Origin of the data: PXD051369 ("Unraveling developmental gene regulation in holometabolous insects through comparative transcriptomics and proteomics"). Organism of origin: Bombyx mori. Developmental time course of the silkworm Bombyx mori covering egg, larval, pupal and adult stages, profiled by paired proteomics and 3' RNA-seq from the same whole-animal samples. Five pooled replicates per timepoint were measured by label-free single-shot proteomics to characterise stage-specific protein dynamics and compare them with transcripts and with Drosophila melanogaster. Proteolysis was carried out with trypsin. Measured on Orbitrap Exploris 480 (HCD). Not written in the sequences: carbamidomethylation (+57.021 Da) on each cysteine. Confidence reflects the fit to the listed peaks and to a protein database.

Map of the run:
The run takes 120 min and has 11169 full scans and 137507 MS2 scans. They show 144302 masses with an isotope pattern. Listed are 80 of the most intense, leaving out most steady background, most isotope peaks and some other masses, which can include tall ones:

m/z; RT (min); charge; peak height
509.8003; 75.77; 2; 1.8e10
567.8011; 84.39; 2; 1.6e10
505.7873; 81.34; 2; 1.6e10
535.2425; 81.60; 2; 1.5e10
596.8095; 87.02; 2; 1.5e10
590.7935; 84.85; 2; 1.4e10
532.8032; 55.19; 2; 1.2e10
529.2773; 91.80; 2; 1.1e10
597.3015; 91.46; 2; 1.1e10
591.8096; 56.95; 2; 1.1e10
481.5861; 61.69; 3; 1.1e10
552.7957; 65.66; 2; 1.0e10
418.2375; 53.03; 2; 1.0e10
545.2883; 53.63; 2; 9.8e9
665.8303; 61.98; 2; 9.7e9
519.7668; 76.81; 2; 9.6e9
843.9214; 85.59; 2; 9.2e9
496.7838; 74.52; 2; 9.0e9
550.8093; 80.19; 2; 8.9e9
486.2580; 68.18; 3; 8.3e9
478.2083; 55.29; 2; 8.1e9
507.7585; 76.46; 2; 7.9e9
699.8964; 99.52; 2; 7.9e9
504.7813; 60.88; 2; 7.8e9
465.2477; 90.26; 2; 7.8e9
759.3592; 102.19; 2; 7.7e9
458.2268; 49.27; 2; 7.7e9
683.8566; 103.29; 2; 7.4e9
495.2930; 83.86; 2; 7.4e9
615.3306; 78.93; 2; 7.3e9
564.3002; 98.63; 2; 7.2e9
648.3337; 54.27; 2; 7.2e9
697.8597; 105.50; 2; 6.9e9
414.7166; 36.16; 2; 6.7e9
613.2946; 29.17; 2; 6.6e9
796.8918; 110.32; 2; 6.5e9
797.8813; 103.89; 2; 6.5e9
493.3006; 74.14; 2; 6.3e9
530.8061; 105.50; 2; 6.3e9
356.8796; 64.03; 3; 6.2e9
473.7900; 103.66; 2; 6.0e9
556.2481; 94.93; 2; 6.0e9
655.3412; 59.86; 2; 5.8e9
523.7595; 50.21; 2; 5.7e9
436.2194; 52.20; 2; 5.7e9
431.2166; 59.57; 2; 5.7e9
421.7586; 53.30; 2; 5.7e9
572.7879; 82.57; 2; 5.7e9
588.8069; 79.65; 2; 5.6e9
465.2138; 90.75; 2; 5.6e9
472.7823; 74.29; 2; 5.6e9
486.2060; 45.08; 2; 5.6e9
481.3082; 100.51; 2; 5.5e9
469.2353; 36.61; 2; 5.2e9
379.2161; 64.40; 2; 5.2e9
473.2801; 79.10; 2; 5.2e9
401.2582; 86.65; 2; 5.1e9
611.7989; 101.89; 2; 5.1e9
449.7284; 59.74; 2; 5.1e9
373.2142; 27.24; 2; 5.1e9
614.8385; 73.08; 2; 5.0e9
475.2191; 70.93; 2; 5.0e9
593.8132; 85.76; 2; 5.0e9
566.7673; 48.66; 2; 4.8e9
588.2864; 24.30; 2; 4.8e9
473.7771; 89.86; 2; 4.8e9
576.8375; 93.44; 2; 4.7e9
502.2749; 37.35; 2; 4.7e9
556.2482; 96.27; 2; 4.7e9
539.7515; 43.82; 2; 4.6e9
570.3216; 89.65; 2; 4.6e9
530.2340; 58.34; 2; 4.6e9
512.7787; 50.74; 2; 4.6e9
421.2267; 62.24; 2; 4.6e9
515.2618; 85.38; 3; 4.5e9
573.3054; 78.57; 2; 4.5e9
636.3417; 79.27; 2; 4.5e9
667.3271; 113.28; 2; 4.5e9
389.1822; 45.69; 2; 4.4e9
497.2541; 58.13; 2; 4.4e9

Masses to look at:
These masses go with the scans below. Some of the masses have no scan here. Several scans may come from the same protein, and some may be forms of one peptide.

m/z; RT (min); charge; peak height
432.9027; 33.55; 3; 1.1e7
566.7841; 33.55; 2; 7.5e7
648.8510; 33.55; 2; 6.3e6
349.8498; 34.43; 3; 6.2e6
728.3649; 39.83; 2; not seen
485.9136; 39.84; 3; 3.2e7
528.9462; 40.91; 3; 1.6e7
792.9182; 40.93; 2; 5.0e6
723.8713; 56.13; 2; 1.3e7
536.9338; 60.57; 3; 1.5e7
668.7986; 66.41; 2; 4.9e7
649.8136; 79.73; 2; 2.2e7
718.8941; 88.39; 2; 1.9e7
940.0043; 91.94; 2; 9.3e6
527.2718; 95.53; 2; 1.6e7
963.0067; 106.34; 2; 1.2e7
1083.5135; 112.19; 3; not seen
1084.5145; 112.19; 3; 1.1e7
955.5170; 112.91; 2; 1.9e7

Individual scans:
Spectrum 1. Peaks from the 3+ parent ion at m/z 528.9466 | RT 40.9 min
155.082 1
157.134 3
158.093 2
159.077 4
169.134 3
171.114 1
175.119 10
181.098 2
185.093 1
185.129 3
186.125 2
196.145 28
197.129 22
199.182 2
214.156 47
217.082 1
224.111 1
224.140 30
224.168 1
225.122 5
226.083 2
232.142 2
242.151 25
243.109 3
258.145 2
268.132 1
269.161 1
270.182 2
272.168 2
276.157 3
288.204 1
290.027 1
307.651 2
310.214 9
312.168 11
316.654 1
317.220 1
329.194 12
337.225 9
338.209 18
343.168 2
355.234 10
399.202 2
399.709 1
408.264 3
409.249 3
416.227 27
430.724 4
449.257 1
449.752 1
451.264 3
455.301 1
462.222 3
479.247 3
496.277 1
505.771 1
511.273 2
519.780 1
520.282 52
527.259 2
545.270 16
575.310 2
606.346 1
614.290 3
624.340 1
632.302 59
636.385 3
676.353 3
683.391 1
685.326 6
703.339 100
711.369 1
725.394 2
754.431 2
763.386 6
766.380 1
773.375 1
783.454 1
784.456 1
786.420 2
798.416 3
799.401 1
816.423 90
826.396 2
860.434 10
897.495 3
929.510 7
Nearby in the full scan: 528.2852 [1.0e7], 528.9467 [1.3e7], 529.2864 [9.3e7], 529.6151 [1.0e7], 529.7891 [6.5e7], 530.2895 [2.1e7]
Assigned peaks: 276.157 y2 | 462.222 y4 | 575.310 y5 | 676.353 y6 | 763.386 y7 | 860.434 y8 | 430.724 y8^2 | 243.109 b2 | 725.394 b7 | 505.771 b10^2 | 258.145 y2-18 | 226.083 b2-17
Likeliest peptide: NQGKPTVPSTIGEEK
Match confidence: highly likely
Protein: hydroxyacylglutathione hydrolase (A0A8R2AR54)

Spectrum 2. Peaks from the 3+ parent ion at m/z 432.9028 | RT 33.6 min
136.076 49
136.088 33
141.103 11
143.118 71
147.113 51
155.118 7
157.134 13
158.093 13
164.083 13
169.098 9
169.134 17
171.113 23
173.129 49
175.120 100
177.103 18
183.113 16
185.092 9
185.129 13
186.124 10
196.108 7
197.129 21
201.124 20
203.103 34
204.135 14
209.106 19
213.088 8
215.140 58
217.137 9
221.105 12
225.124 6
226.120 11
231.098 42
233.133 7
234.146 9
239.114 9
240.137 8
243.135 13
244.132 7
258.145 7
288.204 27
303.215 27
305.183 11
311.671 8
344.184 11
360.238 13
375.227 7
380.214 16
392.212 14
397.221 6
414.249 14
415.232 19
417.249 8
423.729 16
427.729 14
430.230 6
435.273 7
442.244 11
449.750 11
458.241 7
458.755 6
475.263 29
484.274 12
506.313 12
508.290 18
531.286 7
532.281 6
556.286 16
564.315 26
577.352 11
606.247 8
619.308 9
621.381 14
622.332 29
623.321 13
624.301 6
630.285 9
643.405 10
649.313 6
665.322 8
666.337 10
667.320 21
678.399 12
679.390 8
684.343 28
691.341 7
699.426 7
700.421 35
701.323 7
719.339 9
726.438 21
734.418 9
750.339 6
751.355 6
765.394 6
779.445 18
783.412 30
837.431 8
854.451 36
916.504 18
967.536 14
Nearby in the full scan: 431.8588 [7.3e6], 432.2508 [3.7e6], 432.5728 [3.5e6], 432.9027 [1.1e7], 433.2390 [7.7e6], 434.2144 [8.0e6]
Assigned peaks: 147.113 y1 | 204.135 y2 | 305.183 y3 | 442.244 y4 | 556.286 y5 | 684.343 y6 | 783.412 y7 | 392.212 y7^2 | 854.451 y8 | 427.729 y8^2 | 967.536 y9 | 484.274 y9^2 | 201.124 b2 | 186.124 y2-18 | 666.337 y6-18 | 667.320 y6-17 | 475.263 y9-18^2 | 183.113 b2-18 | 173.129 a2 | 344.184 internal TEL
Likeliest peptide: VTELAVQNHTGK
Match confidence: almost certain
Protein: hydroxyacylglutathione hydrolase (A0A8R2AR54)

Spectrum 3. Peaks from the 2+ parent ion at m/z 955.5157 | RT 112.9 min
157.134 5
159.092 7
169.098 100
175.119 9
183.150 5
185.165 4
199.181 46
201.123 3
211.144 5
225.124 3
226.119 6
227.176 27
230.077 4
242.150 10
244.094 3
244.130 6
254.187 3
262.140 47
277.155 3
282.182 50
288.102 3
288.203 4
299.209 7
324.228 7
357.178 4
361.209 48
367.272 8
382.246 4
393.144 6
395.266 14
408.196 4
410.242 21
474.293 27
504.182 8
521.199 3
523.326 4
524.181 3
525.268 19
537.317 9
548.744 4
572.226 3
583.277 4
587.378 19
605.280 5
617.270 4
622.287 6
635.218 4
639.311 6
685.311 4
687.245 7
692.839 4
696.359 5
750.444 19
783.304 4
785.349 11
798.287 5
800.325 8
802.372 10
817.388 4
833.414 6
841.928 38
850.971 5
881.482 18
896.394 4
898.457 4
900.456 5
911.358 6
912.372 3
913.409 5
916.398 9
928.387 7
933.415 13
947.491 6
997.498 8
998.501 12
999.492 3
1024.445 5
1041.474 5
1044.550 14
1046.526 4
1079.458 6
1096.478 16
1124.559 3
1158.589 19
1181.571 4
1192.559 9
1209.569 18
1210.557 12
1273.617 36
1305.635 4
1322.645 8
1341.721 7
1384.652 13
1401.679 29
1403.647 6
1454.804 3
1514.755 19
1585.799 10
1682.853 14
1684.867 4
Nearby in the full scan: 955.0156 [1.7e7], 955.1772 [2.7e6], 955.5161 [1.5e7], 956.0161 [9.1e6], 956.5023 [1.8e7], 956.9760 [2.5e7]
Assigned peaks: 262.140 y2 | 361.209 y3 | 474.293 y4 | 587.378 y5 | 750.444 y6 | 881.482 y7 | 1044.550 y8 | 1158.589 y9 | 1273.617 y10 | 1401.679 y11 | 1514.755 y12 | 1585.799 y13 | 1682.853 y14 | 841.928 y14^2 | 227.176 b2 | 324.228 b3 | 395.266 b4 | 1322.645 b11 | 244.130 y2-18 | 1384.652 y11-17 | 833.414 y14-17^2 | 199.181 a2 | 367.272 a4 | 169.098 internal PA | 183.150 internal LP-28 | 211.144 internal LP | 230.077 internal DN | 242.150 internal LQ | 244.094 internal QD | 277.155 internal YL | 282.182 internal LPA | 357.178 internal LQD | 393.144 internal DNY | 408.196 internal MYL | 410.242 internal PALQ | 521.199 internal QDNY | 524.181 internal DNYM | 525.268 internal PALQD | 639.311 internal PALQDN
Likeliest peptide: ILPALQDNYMYLIVDK isolated at M+1
Match confidence: almost certain
Protein: hydroxyacylglutathione hydrolase (A0A8R2AR54)

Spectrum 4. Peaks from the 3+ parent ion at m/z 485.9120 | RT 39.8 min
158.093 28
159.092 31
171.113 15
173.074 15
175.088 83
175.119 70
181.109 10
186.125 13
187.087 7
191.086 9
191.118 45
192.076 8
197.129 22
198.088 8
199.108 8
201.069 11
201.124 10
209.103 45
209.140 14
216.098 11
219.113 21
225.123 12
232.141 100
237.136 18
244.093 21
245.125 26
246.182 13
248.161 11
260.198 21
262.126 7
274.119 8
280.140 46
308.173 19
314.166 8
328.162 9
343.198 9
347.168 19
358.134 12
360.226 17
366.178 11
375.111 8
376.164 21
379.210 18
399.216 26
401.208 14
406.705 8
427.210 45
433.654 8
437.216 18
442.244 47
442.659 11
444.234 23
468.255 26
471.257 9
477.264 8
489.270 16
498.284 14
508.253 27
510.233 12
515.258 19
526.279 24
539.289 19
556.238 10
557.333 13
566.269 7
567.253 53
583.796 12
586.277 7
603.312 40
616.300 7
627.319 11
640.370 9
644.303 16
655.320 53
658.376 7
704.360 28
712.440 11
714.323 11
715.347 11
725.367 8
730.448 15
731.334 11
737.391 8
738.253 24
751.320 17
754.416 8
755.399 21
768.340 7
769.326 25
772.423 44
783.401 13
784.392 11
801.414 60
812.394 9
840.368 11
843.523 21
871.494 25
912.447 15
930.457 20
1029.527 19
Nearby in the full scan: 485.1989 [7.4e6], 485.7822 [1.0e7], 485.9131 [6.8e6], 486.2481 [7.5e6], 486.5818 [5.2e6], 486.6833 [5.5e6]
Assigned peaks: 246.182 y2 | 360.226 y3 | 489.270 y4 | 603.312 y5 | 704.360 y6 | 801.414 y7 | 401.208 y7^2 | 930.457 y8 | 1029.527 y9 | 583.796 y10^2 | 219.113 b2 | 427.210 b4 | 526.279 b5 | 655.320 b6 | 328.162 b6^2 | 343.198 y3-17 | 471.257 y4-18 | 783.401 y7-18 | 784.392 y7-17 | 912.447 y8-18 | 191.118 a2 | 399.216 a4 | 498.284 a5 | 280.140 internal AAH | 308.173 internal AHV | 358.134 internal NEN | 366.178 internal HVE | 379.210 internal AAHV | 437.216 internal AHVE | 556.238 internal PTNEN
Likeliest peptide: FAAHVEPTNENVK
Match confidence: almost certain
Protein: hydroxyacylglutathione hydrolase (A0A8R2AR54)

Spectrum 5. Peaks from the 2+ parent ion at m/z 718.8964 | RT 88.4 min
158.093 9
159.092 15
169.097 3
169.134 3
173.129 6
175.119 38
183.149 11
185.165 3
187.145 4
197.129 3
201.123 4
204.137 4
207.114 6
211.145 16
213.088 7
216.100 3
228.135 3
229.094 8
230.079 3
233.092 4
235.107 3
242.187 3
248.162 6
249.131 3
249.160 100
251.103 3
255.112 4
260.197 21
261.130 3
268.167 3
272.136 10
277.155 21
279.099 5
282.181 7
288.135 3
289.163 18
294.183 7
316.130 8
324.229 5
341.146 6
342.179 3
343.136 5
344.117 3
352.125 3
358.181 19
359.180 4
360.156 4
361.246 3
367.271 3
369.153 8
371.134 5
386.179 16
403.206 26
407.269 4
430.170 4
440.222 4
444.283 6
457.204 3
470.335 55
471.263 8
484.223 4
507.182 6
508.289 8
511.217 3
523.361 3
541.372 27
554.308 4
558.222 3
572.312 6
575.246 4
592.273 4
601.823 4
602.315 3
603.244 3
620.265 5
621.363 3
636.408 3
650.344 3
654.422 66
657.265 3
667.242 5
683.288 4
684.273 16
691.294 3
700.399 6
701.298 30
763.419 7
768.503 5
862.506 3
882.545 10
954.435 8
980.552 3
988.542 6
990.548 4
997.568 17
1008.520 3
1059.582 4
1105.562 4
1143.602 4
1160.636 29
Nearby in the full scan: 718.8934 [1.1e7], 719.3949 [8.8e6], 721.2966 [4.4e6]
Assigned peaks: 260.197 y2 | 470.335 y4 | 541.372 y5 | 768.503 y7 | 882.545 y8 | 997.568 y9 | 1160.636 y10 | 277.155 b2 | 440.222 b3 | 242.187 y2-18 | 980.552 y9-17 | 1143.602 y10-17 | 572.312 y10-17^2 | 249.160 a2 | 282.181 internal IAP | 324.229 internal PII | 342.179 internal NNI | 457.204 internal DNNI | 507.182 internal YDNN
Likeliest peptide: YIYDNNIAPIIK
Match confidence: highly likely
Protein: UDP-glucuronosyltransferase (Bm-UGT10289A, D6RUV0)

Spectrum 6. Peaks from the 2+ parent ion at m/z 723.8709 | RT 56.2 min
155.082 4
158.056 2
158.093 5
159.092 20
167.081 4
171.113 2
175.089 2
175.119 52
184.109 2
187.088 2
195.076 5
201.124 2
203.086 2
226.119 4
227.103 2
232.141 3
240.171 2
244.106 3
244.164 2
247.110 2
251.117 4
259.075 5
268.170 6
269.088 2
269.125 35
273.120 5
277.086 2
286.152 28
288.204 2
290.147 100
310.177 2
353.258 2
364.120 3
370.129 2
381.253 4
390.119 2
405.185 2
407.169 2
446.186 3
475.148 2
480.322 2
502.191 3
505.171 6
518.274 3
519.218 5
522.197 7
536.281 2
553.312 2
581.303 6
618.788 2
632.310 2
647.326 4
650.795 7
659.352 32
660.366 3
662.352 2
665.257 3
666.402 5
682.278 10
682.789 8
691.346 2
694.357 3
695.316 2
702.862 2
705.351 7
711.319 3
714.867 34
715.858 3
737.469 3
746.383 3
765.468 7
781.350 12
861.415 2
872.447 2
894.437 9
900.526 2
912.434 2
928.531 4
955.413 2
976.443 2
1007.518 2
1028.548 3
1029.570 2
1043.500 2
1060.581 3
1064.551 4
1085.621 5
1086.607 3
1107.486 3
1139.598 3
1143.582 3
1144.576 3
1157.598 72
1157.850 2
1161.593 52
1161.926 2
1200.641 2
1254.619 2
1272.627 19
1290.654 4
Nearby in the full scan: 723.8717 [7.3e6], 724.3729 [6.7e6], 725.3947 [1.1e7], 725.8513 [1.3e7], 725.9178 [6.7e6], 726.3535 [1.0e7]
Assigned peaks: 175.119 y1 | 290.147 y2 | 519.218 y5 | 682.278 y6 | 781.350 y7 | 894.437 y8 | 1007.518 y9 | 1064.551 y10 | 1161.593 y11 | 581.303 y11^2 | 659.352 y12^2 | 286.152 b2 | 553.312 b5 | 666.402 b6 | 765.468 b7 | 928.531 b8 | 1157.598 b11 | 1272.627 b12 | 158.093 y1-17 | 273.120 y2-17 | 502.191 y5-17 | 665.257 y6-17 | 1143.582 y11-18 | 1144.576 y11-17 | 269.125 b2-17 | 536.281 b5-17 | 1139.598 b11-18 | 1254.619 b12-18 | 737.469 a7 | 714.867 precursor-18^2 | 155.082 internal PG | 171.113 internal GL | 381.253 internal PGLI | 480.322 internal PGLIV
Likeliest peptide: ERPGLIVYGGDDR
Match confidence: almost certain
Protein: hydroxyacylglutathione hydrolase (A0A8R2AR54)

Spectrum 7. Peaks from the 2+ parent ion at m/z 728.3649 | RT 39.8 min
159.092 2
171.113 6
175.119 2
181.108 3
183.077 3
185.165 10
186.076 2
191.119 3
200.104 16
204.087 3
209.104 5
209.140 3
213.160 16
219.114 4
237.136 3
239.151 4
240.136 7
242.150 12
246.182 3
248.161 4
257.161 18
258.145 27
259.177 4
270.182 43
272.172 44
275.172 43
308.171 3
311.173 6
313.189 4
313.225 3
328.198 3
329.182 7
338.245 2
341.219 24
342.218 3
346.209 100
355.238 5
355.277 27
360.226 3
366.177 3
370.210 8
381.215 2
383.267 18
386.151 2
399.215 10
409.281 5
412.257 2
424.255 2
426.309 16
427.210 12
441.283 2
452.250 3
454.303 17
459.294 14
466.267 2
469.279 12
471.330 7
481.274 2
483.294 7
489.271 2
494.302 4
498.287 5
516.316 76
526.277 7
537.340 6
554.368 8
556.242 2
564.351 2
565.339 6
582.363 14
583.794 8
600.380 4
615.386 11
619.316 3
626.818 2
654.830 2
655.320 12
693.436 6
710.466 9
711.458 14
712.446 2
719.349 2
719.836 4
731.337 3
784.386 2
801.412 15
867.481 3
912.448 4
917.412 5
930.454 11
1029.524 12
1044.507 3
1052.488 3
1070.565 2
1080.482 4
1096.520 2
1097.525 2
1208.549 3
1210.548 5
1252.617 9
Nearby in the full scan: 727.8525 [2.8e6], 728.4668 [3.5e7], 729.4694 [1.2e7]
The same neutral mass as scan 4, in a different charge state and at about the same time. The peaks in common include that scan's b6, y2, y3, y4, y7, y8, y9 and y10^2.
Assigned peaks: 246.182 y2 | 360.226 y3 | 489.271 y4 | 801.412 y7 | 930.454 y8 | 1029.524 y9 | 583.794 y10^2 | 619.316 y11^2 | 654.830 y12^2 | 219.114 b2 | 427.210 b4 | 526.277 b5 | 655.320 b6 | 1096.520 b10 | 1210.548 b11 | 784.386 y7-17 | 912.448 y8-18 | 191.119 a2 | 399.215 a4 | 498.287 a5 | 1097.525 b10 iso1
Likeliest peptide: FAAHVEPTNENVK
Match confidence: highly likely
Protein: hydroxyacylglutathione hydrolase (A0A8R2AR54)

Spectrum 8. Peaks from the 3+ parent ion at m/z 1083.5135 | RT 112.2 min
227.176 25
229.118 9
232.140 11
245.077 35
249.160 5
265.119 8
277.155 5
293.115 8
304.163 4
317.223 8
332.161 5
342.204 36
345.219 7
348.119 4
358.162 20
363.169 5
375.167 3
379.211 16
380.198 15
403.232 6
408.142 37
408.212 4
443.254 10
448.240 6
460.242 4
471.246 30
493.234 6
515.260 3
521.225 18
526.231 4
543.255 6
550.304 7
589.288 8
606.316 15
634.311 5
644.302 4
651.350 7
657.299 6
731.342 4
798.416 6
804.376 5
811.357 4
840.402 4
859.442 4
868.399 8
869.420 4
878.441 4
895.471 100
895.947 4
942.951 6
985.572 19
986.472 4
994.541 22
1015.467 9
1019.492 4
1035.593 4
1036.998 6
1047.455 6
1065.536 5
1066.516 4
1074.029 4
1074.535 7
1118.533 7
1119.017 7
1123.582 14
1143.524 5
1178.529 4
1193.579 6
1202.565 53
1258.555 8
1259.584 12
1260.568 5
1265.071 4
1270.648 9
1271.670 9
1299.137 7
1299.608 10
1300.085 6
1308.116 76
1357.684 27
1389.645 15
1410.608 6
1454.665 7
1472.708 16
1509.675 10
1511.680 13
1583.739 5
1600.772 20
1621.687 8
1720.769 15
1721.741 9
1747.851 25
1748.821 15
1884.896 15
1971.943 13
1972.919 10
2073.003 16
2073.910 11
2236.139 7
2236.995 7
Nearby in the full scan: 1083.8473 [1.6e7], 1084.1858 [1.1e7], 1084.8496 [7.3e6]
Assigned peaks: 304.163 y2 | 403.232 y3 | 550.304 y4 | 651.350 y5 | 798.416 y6 | 895.471 y7 | 448.240 y7^2 | 994.541 y8 | 1123.582 y9 | 1270.648 y10 | 1357.684 y11 | 1472.708 y12 | 1600.772 y13 | 1747.851 y14 | 1884.896 y15 | 942.951 y15^2 | 1971.943 y16 | 986.472 y16^2 | 2073.003 y17 | 1036.998 y17^2 | 1118.533 y18^2 | 1202.565 y20^2 | 1259.584 y21^2 | 1308.116 y22^2 | 1389.645 y23^2 | 1511.680 y25^2 | 227.176 b2 | 342.204 b3 | 471.246 b4 | 634.311 b5 | 1299.608 b22^2 | 878.441 y7-17 | 1583.739 y13-17 | 1193.579 y20-18^2 | 1260.568 b11-17 | 2236.995 b19-18 | 443.254 a4 | 606.316 a5 | 229.118 internal ID | 245.077 internal DE | 265.119 internal YT | 293.115 internal EY | 332.161 internal PAY | 358.162 internal IDE | 375.167 internal YPN | 408.142 internal DEY | 521.225 internal IDEY | 543.255 internal PNPAY | 644.302 internal PNPAYT | 657.299 internal PAYTSH
Likeliest peptide: LIDEYPNPAYTSHFQDSFEVPFTFVER
Match confidence: almost certain
Protein: UDP-glucuronosyltransferase (Bm-UGT10289A, D6RUV0)

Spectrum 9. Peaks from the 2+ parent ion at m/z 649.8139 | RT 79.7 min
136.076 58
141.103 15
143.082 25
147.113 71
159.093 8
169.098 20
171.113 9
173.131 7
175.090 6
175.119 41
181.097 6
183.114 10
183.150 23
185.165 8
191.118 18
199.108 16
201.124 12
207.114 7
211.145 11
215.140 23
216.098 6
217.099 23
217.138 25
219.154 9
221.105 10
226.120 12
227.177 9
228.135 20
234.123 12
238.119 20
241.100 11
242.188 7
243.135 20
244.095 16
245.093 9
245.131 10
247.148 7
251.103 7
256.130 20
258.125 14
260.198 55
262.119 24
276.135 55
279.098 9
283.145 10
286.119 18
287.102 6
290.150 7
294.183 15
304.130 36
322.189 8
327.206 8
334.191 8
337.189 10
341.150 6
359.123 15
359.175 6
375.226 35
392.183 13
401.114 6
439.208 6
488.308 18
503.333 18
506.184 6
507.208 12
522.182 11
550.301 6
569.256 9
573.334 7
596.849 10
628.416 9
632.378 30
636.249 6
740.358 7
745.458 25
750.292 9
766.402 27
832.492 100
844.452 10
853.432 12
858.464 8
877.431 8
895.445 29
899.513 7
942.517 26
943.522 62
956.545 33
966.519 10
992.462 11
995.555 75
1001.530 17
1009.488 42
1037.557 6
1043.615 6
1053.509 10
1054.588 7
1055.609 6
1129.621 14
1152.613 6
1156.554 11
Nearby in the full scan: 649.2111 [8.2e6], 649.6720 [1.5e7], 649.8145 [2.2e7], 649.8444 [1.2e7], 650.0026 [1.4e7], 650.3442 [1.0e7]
Assigned peaks: 147.113 y1 | 260.198 y2 | 375.226 y3 | 488.308 y4 | 766.402 y6 | 895.445 y7 | 1009.488 y8 | 1156.554 y9 | 143.082 b2 | 290.150 b3 | 242.188 y2-18 | 877.431 y7-18 | 992.462 y8-17 | 359.123 internal NED | 392.183 internal DYI | 507.208 internal DYID | 522.182 internal NEDY | 136.076 imm(Y)
Likeliest peptide: AAFNEDYIDIK
Match confidence: highly likely
Protein: UDP-glucuronosyltransferase (Bm-UGT10289A, D6RUV0)

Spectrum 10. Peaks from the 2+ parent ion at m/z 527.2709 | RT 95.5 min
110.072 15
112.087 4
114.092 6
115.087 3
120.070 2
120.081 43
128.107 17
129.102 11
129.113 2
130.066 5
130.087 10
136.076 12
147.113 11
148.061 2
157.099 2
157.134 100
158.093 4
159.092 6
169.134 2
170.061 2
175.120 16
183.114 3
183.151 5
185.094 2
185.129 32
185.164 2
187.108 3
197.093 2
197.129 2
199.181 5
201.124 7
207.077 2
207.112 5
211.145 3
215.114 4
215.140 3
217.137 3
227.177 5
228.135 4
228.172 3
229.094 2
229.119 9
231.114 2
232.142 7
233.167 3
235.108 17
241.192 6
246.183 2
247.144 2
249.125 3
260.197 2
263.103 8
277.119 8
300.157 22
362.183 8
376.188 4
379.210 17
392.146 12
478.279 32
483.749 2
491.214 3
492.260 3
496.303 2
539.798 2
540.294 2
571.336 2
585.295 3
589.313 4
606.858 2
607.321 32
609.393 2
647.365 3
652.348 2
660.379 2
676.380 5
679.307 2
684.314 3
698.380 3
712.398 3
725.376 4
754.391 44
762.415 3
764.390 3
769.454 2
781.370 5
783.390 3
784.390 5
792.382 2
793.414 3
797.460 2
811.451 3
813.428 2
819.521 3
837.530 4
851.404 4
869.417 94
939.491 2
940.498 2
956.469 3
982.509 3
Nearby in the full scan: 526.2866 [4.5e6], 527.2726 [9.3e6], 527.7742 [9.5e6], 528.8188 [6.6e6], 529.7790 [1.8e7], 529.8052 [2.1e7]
Assigned peaks: 175.120 y1 | 232.142 y2 | 379.210 y3 | 478.279 y4 | 607.321 y5 | 754.391 y6 | 869.417 y7 | 982.509 y8 | 185.129 b2 | 300.157 b3 | 158.093 y1-17 | 215.114 y2-17 | 362.183 y3-17 | 589.313 y5-18 | 851.404 y7-18 | 157.134 a2 | 201.124 internal LD-28 | 229.119 internal LD | 235.108 internal DF-28 | 247.144 internal VF | 249.125 internal FE-28 | 263.103 internal DF | 277.119 internal FE | 376.188 internal LDF | 392.146 internal DFE | 491.214 internal DFEV | 112.087 imm(R-17) | 120.081 imm(F) | 129.113 imm(R)
Likeliest peptide: ALDFEVFGR
Match confidence: almost certain
Protein: Acylphosphatase (A0A8R2M5J8)

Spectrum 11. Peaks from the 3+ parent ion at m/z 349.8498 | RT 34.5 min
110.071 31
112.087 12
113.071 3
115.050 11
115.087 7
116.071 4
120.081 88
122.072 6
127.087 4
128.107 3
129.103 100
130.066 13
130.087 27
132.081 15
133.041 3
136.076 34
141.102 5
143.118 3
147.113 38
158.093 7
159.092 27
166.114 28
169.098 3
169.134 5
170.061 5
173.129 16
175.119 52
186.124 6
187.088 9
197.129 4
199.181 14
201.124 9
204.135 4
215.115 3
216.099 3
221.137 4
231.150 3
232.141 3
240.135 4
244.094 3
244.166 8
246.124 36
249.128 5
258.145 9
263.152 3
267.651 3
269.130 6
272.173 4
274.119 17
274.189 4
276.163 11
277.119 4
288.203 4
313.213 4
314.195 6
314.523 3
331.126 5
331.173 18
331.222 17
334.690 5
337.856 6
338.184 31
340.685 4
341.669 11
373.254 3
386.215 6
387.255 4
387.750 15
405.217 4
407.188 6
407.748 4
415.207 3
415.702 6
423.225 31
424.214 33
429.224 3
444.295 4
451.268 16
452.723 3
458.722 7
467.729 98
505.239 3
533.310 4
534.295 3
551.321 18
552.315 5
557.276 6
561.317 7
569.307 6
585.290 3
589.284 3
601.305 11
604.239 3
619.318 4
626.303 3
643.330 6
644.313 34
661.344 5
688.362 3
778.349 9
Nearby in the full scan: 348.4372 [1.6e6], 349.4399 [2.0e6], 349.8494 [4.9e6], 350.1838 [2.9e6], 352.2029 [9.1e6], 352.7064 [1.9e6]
Assigned peaks: 175.119 y1 | 331.222 y2 | 166.114 y2^2 | 661.344 y5 | 331.173 y5^2 | 424.214 y6^2 | 467.729 y7^2 | 201.124 b2 | 158.093 y1-17 | 313.213 y2-18 | 314.195 y2-17 | 429.224 y3-17 | 215.115 y3-17^2 | 557.276 y4-17 | 643.330 y5-18 | 644.313 y5-17 | 415.207 y6-18^2 | 415.702 y6-17^2 | 458.722 y7-18^2 | 173.129 a2 | 331.126 internal SQD | 112.087 imm(R-17) | 159.092 imm(W)
Likeliest peptide: ISWSQDRR
Match confidence: almost certain
Protein: hydroxyacylglutathione hydrolase (A0A8R2AR54)

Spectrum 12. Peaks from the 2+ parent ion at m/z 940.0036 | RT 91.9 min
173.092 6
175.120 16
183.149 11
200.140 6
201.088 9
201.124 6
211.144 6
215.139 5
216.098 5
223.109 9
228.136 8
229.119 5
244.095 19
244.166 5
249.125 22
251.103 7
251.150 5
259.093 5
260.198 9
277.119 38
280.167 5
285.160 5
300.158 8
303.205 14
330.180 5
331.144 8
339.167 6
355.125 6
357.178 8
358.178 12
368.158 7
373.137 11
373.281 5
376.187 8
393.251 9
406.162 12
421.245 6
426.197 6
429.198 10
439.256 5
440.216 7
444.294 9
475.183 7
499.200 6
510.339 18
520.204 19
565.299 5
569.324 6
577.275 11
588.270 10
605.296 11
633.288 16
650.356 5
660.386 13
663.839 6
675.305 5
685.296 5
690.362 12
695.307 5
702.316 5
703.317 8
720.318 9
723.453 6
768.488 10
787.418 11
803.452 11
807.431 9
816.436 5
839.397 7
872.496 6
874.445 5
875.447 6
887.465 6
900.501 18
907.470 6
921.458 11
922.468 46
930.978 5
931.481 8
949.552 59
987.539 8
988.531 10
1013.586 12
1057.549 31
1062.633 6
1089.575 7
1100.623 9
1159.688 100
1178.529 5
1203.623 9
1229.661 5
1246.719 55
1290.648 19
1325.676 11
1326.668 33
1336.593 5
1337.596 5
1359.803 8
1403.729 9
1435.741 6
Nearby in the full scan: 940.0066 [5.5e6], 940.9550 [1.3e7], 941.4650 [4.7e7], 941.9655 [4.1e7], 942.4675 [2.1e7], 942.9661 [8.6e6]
Assigned peaks: 260.198 y2 | 373.281 y3 | 510.339 y4 | 723.453 y6 | 949.552 y8 | 1062.633 y9 | 1159.688 y10 | 1246.719 y11 | 1359.803 y12 | 277.119 b2 | 406.162 b3 | 520.204 b4 | 633.288 b5 | 720.318 b6 | 702.316 b6-18 | 249.125 a2 | 605.296 a5 | 339.167 internal ENL-18 | 355.125 internal EEN-18 | 357.178 internal ENL | 373.137 internal EEN | 440.216 internal PENV | 577.275 internal PENVH | 650.356 internal PLPENV | 690.362 internal PENVHL
Likeliest peptide: FEENLSPLPENVHLLK
Match confidence: almost certain
Protein: UDP-glucuronosyltransferase (Bm-UGT10289A, D6RUV0)
Probable second peptide in the scan: AVCM[Oxidation]LSNTTAIAEAWAR, charge 2, m/z 940.96; its peaks: 175.120 y1 | 331.144 b3 | 816.436 y7 | 1089.575 y10 | 1290.648 y12 | 1403.729 y13

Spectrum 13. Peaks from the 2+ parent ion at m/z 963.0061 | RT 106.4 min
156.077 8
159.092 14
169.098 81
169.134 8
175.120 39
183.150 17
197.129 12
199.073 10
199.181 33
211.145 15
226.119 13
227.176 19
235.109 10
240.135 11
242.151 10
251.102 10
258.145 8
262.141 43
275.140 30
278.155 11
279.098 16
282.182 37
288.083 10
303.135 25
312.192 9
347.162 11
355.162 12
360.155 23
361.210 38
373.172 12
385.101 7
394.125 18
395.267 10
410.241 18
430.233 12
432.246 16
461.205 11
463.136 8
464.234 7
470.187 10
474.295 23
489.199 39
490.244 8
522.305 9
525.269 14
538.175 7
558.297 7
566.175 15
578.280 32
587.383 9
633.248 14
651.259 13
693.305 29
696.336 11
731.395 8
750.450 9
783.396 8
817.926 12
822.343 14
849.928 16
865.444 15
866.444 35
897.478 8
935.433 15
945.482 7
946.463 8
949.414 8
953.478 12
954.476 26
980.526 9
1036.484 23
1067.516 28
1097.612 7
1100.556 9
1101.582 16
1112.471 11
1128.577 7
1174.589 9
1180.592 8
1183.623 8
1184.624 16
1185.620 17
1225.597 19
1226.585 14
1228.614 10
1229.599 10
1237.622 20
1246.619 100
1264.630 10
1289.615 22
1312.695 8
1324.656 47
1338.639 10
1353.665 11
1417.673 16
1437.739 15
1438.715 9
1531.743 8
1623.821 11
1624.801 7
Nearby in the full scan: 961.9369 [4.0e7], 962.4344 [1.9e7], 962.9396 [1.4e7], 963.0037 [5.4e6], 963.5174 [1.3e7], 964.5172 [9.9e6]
Assigned peaks: 262.141 y2 | 361.210 y3 | 474.295 y4 | 587.383 y5 | 750.450 y6 | 897.478 y7 | 1174.589 y9 | 1289.615 y10 | 1417.673 y11 | 849.928 y14^2 | 227.176 b2 | 395.267 b4 | 1338.639 b11 | 817.926 y14-64^2 | 199.181 a2
Likeliest peptide: ILPALQDNYM[Oxidation]YLIVDK
Match confidence: almost certain
Protein: hydroxyacylglutathione hydrolase (A0A8R2AR54)
Probable second peptide in the scan: YDDNGIPLTLEDNWMK, charge 2, m/z 962.44; its peaks: 278.155 y2 | 279.098 b2 | 394.125 b3 | 464.234 y3 | 578.280 y4 | 693.305 y5 | 935.433 y7 | 1036.484 y8 | 1246.619 y10

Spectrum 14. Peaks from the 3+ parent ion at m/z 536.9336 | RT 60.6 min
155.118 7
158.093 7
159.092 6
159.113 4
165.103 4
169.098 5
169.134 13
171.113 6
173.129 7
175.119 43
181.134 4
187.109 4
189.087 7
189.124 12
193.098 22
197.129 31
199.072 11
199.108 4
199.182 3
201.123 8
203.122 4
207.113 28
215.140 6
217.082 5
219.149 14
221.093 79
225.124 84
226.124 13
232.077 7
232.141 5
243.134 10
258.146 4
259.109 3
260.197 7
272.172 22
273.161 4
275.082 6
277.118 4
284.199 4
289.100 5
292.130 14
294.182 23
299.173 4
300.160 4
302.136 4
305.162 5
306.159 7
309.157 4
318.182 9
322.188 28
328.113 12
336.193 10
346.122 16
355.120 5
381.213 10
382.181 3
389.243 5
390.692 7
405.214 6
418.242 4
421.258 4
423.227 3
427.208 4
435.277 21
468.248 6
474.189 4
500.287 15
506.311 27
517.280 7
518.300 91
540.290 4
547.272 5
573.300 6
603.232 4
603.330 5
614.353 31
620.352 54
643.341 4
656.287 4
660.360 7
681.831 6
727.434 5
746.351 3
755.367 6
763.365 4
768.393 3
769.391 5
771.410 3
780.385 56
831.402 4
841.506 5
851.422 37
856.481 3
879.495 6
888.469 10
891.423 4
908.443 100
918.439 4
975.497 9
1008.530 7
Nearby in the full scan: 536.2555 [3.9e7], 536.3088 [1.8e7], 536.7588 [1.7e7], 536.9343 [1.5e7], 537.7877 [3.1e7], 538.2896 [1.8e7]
Assigned peaks: 260.197 y2 | 879.495 y7 | 1008.530 y8 | 573.300 y9^2 | 681.831 y11^2 | 755.367 y12^2 | 746.351 y12-18^2 | 292.130 b5-18^2 | 219.149 a2
Likeliest peptide: VFCGHEYTLQNLK
Match confidence: highly likely
Protein: hydroxyacylglutathione hydrolase (A0A8R2AR54)
Probable second peptide in the scan: VSDILEEAAK, charge 2, m/z 537.79; its peaks: 187.109 b2 | 302.136 b3 | 547.272 y5 | 660.360 y6 | 888.469 y8 | 975.497 y9

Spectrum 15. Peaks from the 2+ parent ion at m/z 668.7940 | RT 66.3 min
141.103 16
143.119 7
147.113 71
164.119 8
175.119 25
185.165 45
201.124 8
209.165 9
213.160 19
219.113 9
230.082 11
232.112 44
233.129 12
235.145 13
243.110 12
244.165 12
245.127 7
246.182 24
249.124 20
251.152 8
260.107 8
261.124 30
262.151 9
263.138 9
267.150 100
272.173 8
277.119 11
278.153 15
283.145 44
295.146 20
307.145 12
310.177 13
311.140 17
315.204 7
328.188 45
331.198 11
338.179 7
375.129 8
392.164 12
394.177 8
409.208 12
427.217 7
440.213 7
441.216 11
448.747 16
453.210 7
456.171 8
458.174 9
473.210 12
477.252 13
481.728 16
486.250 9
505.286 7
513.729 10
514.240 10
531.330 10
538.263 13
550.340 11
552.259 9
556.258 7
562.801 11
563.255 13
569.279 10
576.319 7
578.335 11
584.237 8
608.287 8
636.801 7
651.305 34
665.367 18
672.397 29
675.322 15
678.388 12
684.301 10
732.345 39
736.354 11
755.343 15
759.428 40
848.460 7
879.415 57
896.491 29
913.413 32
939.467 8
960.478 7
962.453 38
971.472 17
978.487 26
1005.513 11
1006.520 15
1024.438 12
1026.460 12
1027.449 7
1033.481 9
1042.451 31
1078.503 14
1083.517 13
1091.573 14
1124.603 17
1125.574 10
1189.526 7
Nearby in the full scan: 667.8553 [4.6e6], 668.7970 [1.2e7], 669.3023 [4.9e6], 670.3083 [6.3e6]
Assigned peaks: 147.113 y1 | 310.177 y2 | 441.216 y3 | 569.279 y4 | 684.301 y5 | 755.343 y6 | 913.413 y8 | 1042.451 y9 | 1189.526 y10 | 295.146 b2 | 1024.438 y9-18 | 267.150 a2
Likeliest peptide: FFEGTADQMYK
Match confidence: highly likely
Protein: hydroxyacylglutathione hydrolase (A0A8R2AR54)
Probable second peptide in the scan: VIDLHSPSEIVK, charge 2, m/z 668.88; its peaks: 213.160 b2 | 246.182 y2 | 328.188 b3 | 578.335 b5 | 665.367 b6 | 672.397 y6 | 759.428 y7 | 896.491 y8 | 978.487 b9 | 1091.573 b10 | 1124.603 y10

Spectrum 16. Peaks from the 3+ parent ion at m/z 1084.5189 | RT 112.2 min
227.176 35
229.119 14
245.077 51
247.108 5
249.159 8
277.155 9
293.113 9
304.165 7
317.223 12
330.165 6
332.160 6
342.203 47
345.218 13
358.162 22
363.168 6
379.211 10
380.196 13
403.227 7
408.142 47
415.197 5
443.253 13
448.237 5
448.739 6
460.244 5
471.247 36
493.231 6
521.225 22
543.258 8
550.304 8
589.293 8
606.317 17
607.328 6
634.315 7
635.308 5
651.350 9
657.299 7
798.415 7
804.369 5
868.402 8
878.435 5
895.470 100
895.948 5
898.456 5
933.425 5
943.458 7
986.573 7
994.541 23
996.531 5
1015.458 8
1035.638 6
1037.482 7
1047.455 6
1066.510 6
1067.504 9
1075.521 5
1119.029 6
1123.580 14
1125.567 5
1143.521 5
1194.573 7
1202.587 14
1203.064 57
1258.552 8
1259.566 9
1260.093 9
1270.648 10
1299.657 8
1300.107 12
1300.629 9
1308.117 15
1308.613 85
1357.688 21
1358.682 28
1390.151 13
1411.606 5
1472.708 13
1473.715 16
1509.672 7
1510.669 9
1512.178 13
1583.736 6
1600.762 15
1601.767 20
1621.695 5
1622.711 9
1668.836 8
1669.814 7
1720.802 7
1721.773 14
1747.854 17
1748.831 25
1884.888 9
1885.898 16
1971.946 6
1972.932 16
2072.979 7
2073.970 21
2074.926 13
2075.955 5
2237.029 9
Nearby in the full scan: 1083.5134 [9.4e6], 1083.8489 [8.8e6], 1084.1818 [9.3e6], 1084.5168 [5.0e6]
Assigned peaks: 304.165 y2 | 403.227 y3 | 550.304 y4 | 651.350 y5 | 798.415 y6 | 895.470 y7 | 448.237 y7^2 | 994.541 y8 | 1123.580 y9 | 1270.648 y10 | 1357.688 y11 | 1472.708 y12 | 1601.767 y13 | 1748.831 y14 | 1885.898 y15 | 943.458 y15^2 | 1972.932 y16 | 2073.970 y17 | 1037.482 y17^2 | 2237.029 y18 | 1119.029 y18^2 | 1203.064 y20^2 | 1260.093 y21^2 | 1308.613 y22^2 | 1390.151 y23^2 | 1512.178 y25^2 | 227.176 b2 | 342.203 b3 | 471.247 b4 | 634.315 b5 | 1300.107 b22^2 | 1473.715 b25^2 | 878.435 y7-17 | 1583.736 y13-18 | 1194.573 y20-17^2 | 443.253 a4 | 606.317 a5 | 229.119 internal ID | 245.077 internal DE | 293.113 internal EY | 332.160 internal PAY | 358.162 internal IDE | 380.196 internal PNPA | 408.142 internal DEY | 521.225 internal IDEY | 543.258 internal PNPAY | 657.299 internal PAYTSH | 448.739 y7^2 iso1 | 1358.682 y11 iso1
Likeliest peptide: LIDEYPNPAYTSHFQ[Deamidated]DSFEVPFTFVER isolated at M+2
Match confidence: highly likely
Protein: UDP-glucuronosyltransferase (Bm-UGT10289A, D6RUV0)

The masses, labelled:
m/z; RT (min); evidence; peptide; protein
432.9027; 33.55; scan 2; VTELAVQNHTGK; hydroxyacylglutathione hydrolase (A0A8R2AR54)
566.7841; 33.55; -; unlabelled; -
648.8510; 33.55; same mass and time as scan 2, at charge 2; VTELAVQNHTGK; hydroxyacylglutathione hydrolase (A0A8R2AR54)
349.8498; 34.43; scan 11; ISWSQDRR; hydroxyacylglutathione hydrolase (A0A8R2AR54)
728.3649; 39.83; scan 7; FAAHVEPTNENVK; hydroxyacylglutathione hydrolase (A0A8R2AR54)
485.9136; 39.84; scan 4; FAAHVEPTNENVK; hydroxyacylglutathione hydrolase (A0A8R2AR54)
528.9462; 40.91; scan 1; NQGKPTVPSTIGEEK; hydroxyacylglutathione hydrolase (A0A8R2AR54)
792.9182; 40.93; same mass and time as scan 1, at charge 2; NQGKPTVPSTIGEEK; hydroxyacylglutathione hydrolase (A0A8R2AR54)
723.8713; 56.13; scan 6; ERPGLIVYGGDDR; hydroxyacylglutathione hydrolase (A0A8R2AR54)
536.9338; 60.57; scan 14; VFCGHEYTLQNLK; hydroxyacylglutathione hydrolase (A0A8R2AR54)
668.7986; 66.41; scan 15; FFEGTADQMYK; hydroxyacylglutathione hydrolase (A0A8R2AR54)
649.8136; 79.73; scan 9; AAFNEDYIDIK; UDP-glucuronosyltransferase (D6RUV0)
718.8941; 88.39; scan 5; YIYDNNIAPIIK; UDP-glucuronosyltransferase (D6RUV0)
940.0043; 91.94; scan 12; FEENLSPLPENVHLLK; UDP-glucuronosyltransferase (D6RUV0)
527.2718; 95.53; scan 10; ALDFEVFGR; Acylphosphatase (A0A8R2M5J8)
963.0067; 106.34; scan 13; ILPALQDNYM[Oxidation]YLIVDK; hydroxyacylglutathione hydrolase (A0A8R2AR54)
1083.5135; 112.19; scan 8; LIDEYPNPAYTSHFQDSFEVPFTFVER; UDP-glucuronosyltransferase (D6RUV0)
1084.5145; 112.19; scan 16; LIDEYPNPAYTSHFQ[Deamidated]DSFEVPFTFVER isolated at M+2; UDP-glucuronosyltransferase (D6RUV0)
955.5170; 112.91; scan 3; ILPALQDNYMYLIVDK isolated at M+1; hydroxyacylglutathione hydrolase (A0A8R2AR54)

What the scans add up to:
- Scans 1, 2, 3, 4, 6, 7, 11, 13, 14 and 15: 8 peptides of hydroxyacylglutathione hydrolase (A0A8R2AR54). These scans cover residues 48-63, 112-124, 187-197, 211-236, 239-261 and 269-280 of its 298 residues.
- Scans 5, 8, 9, 12 and 16: 4 peptides of UDP-glucuronosyltransferase (Bm-UGT10289A, D6RUV0). These scans cover residues 77-87, 170-196, 220-231 and 335-350 of its 517 residues.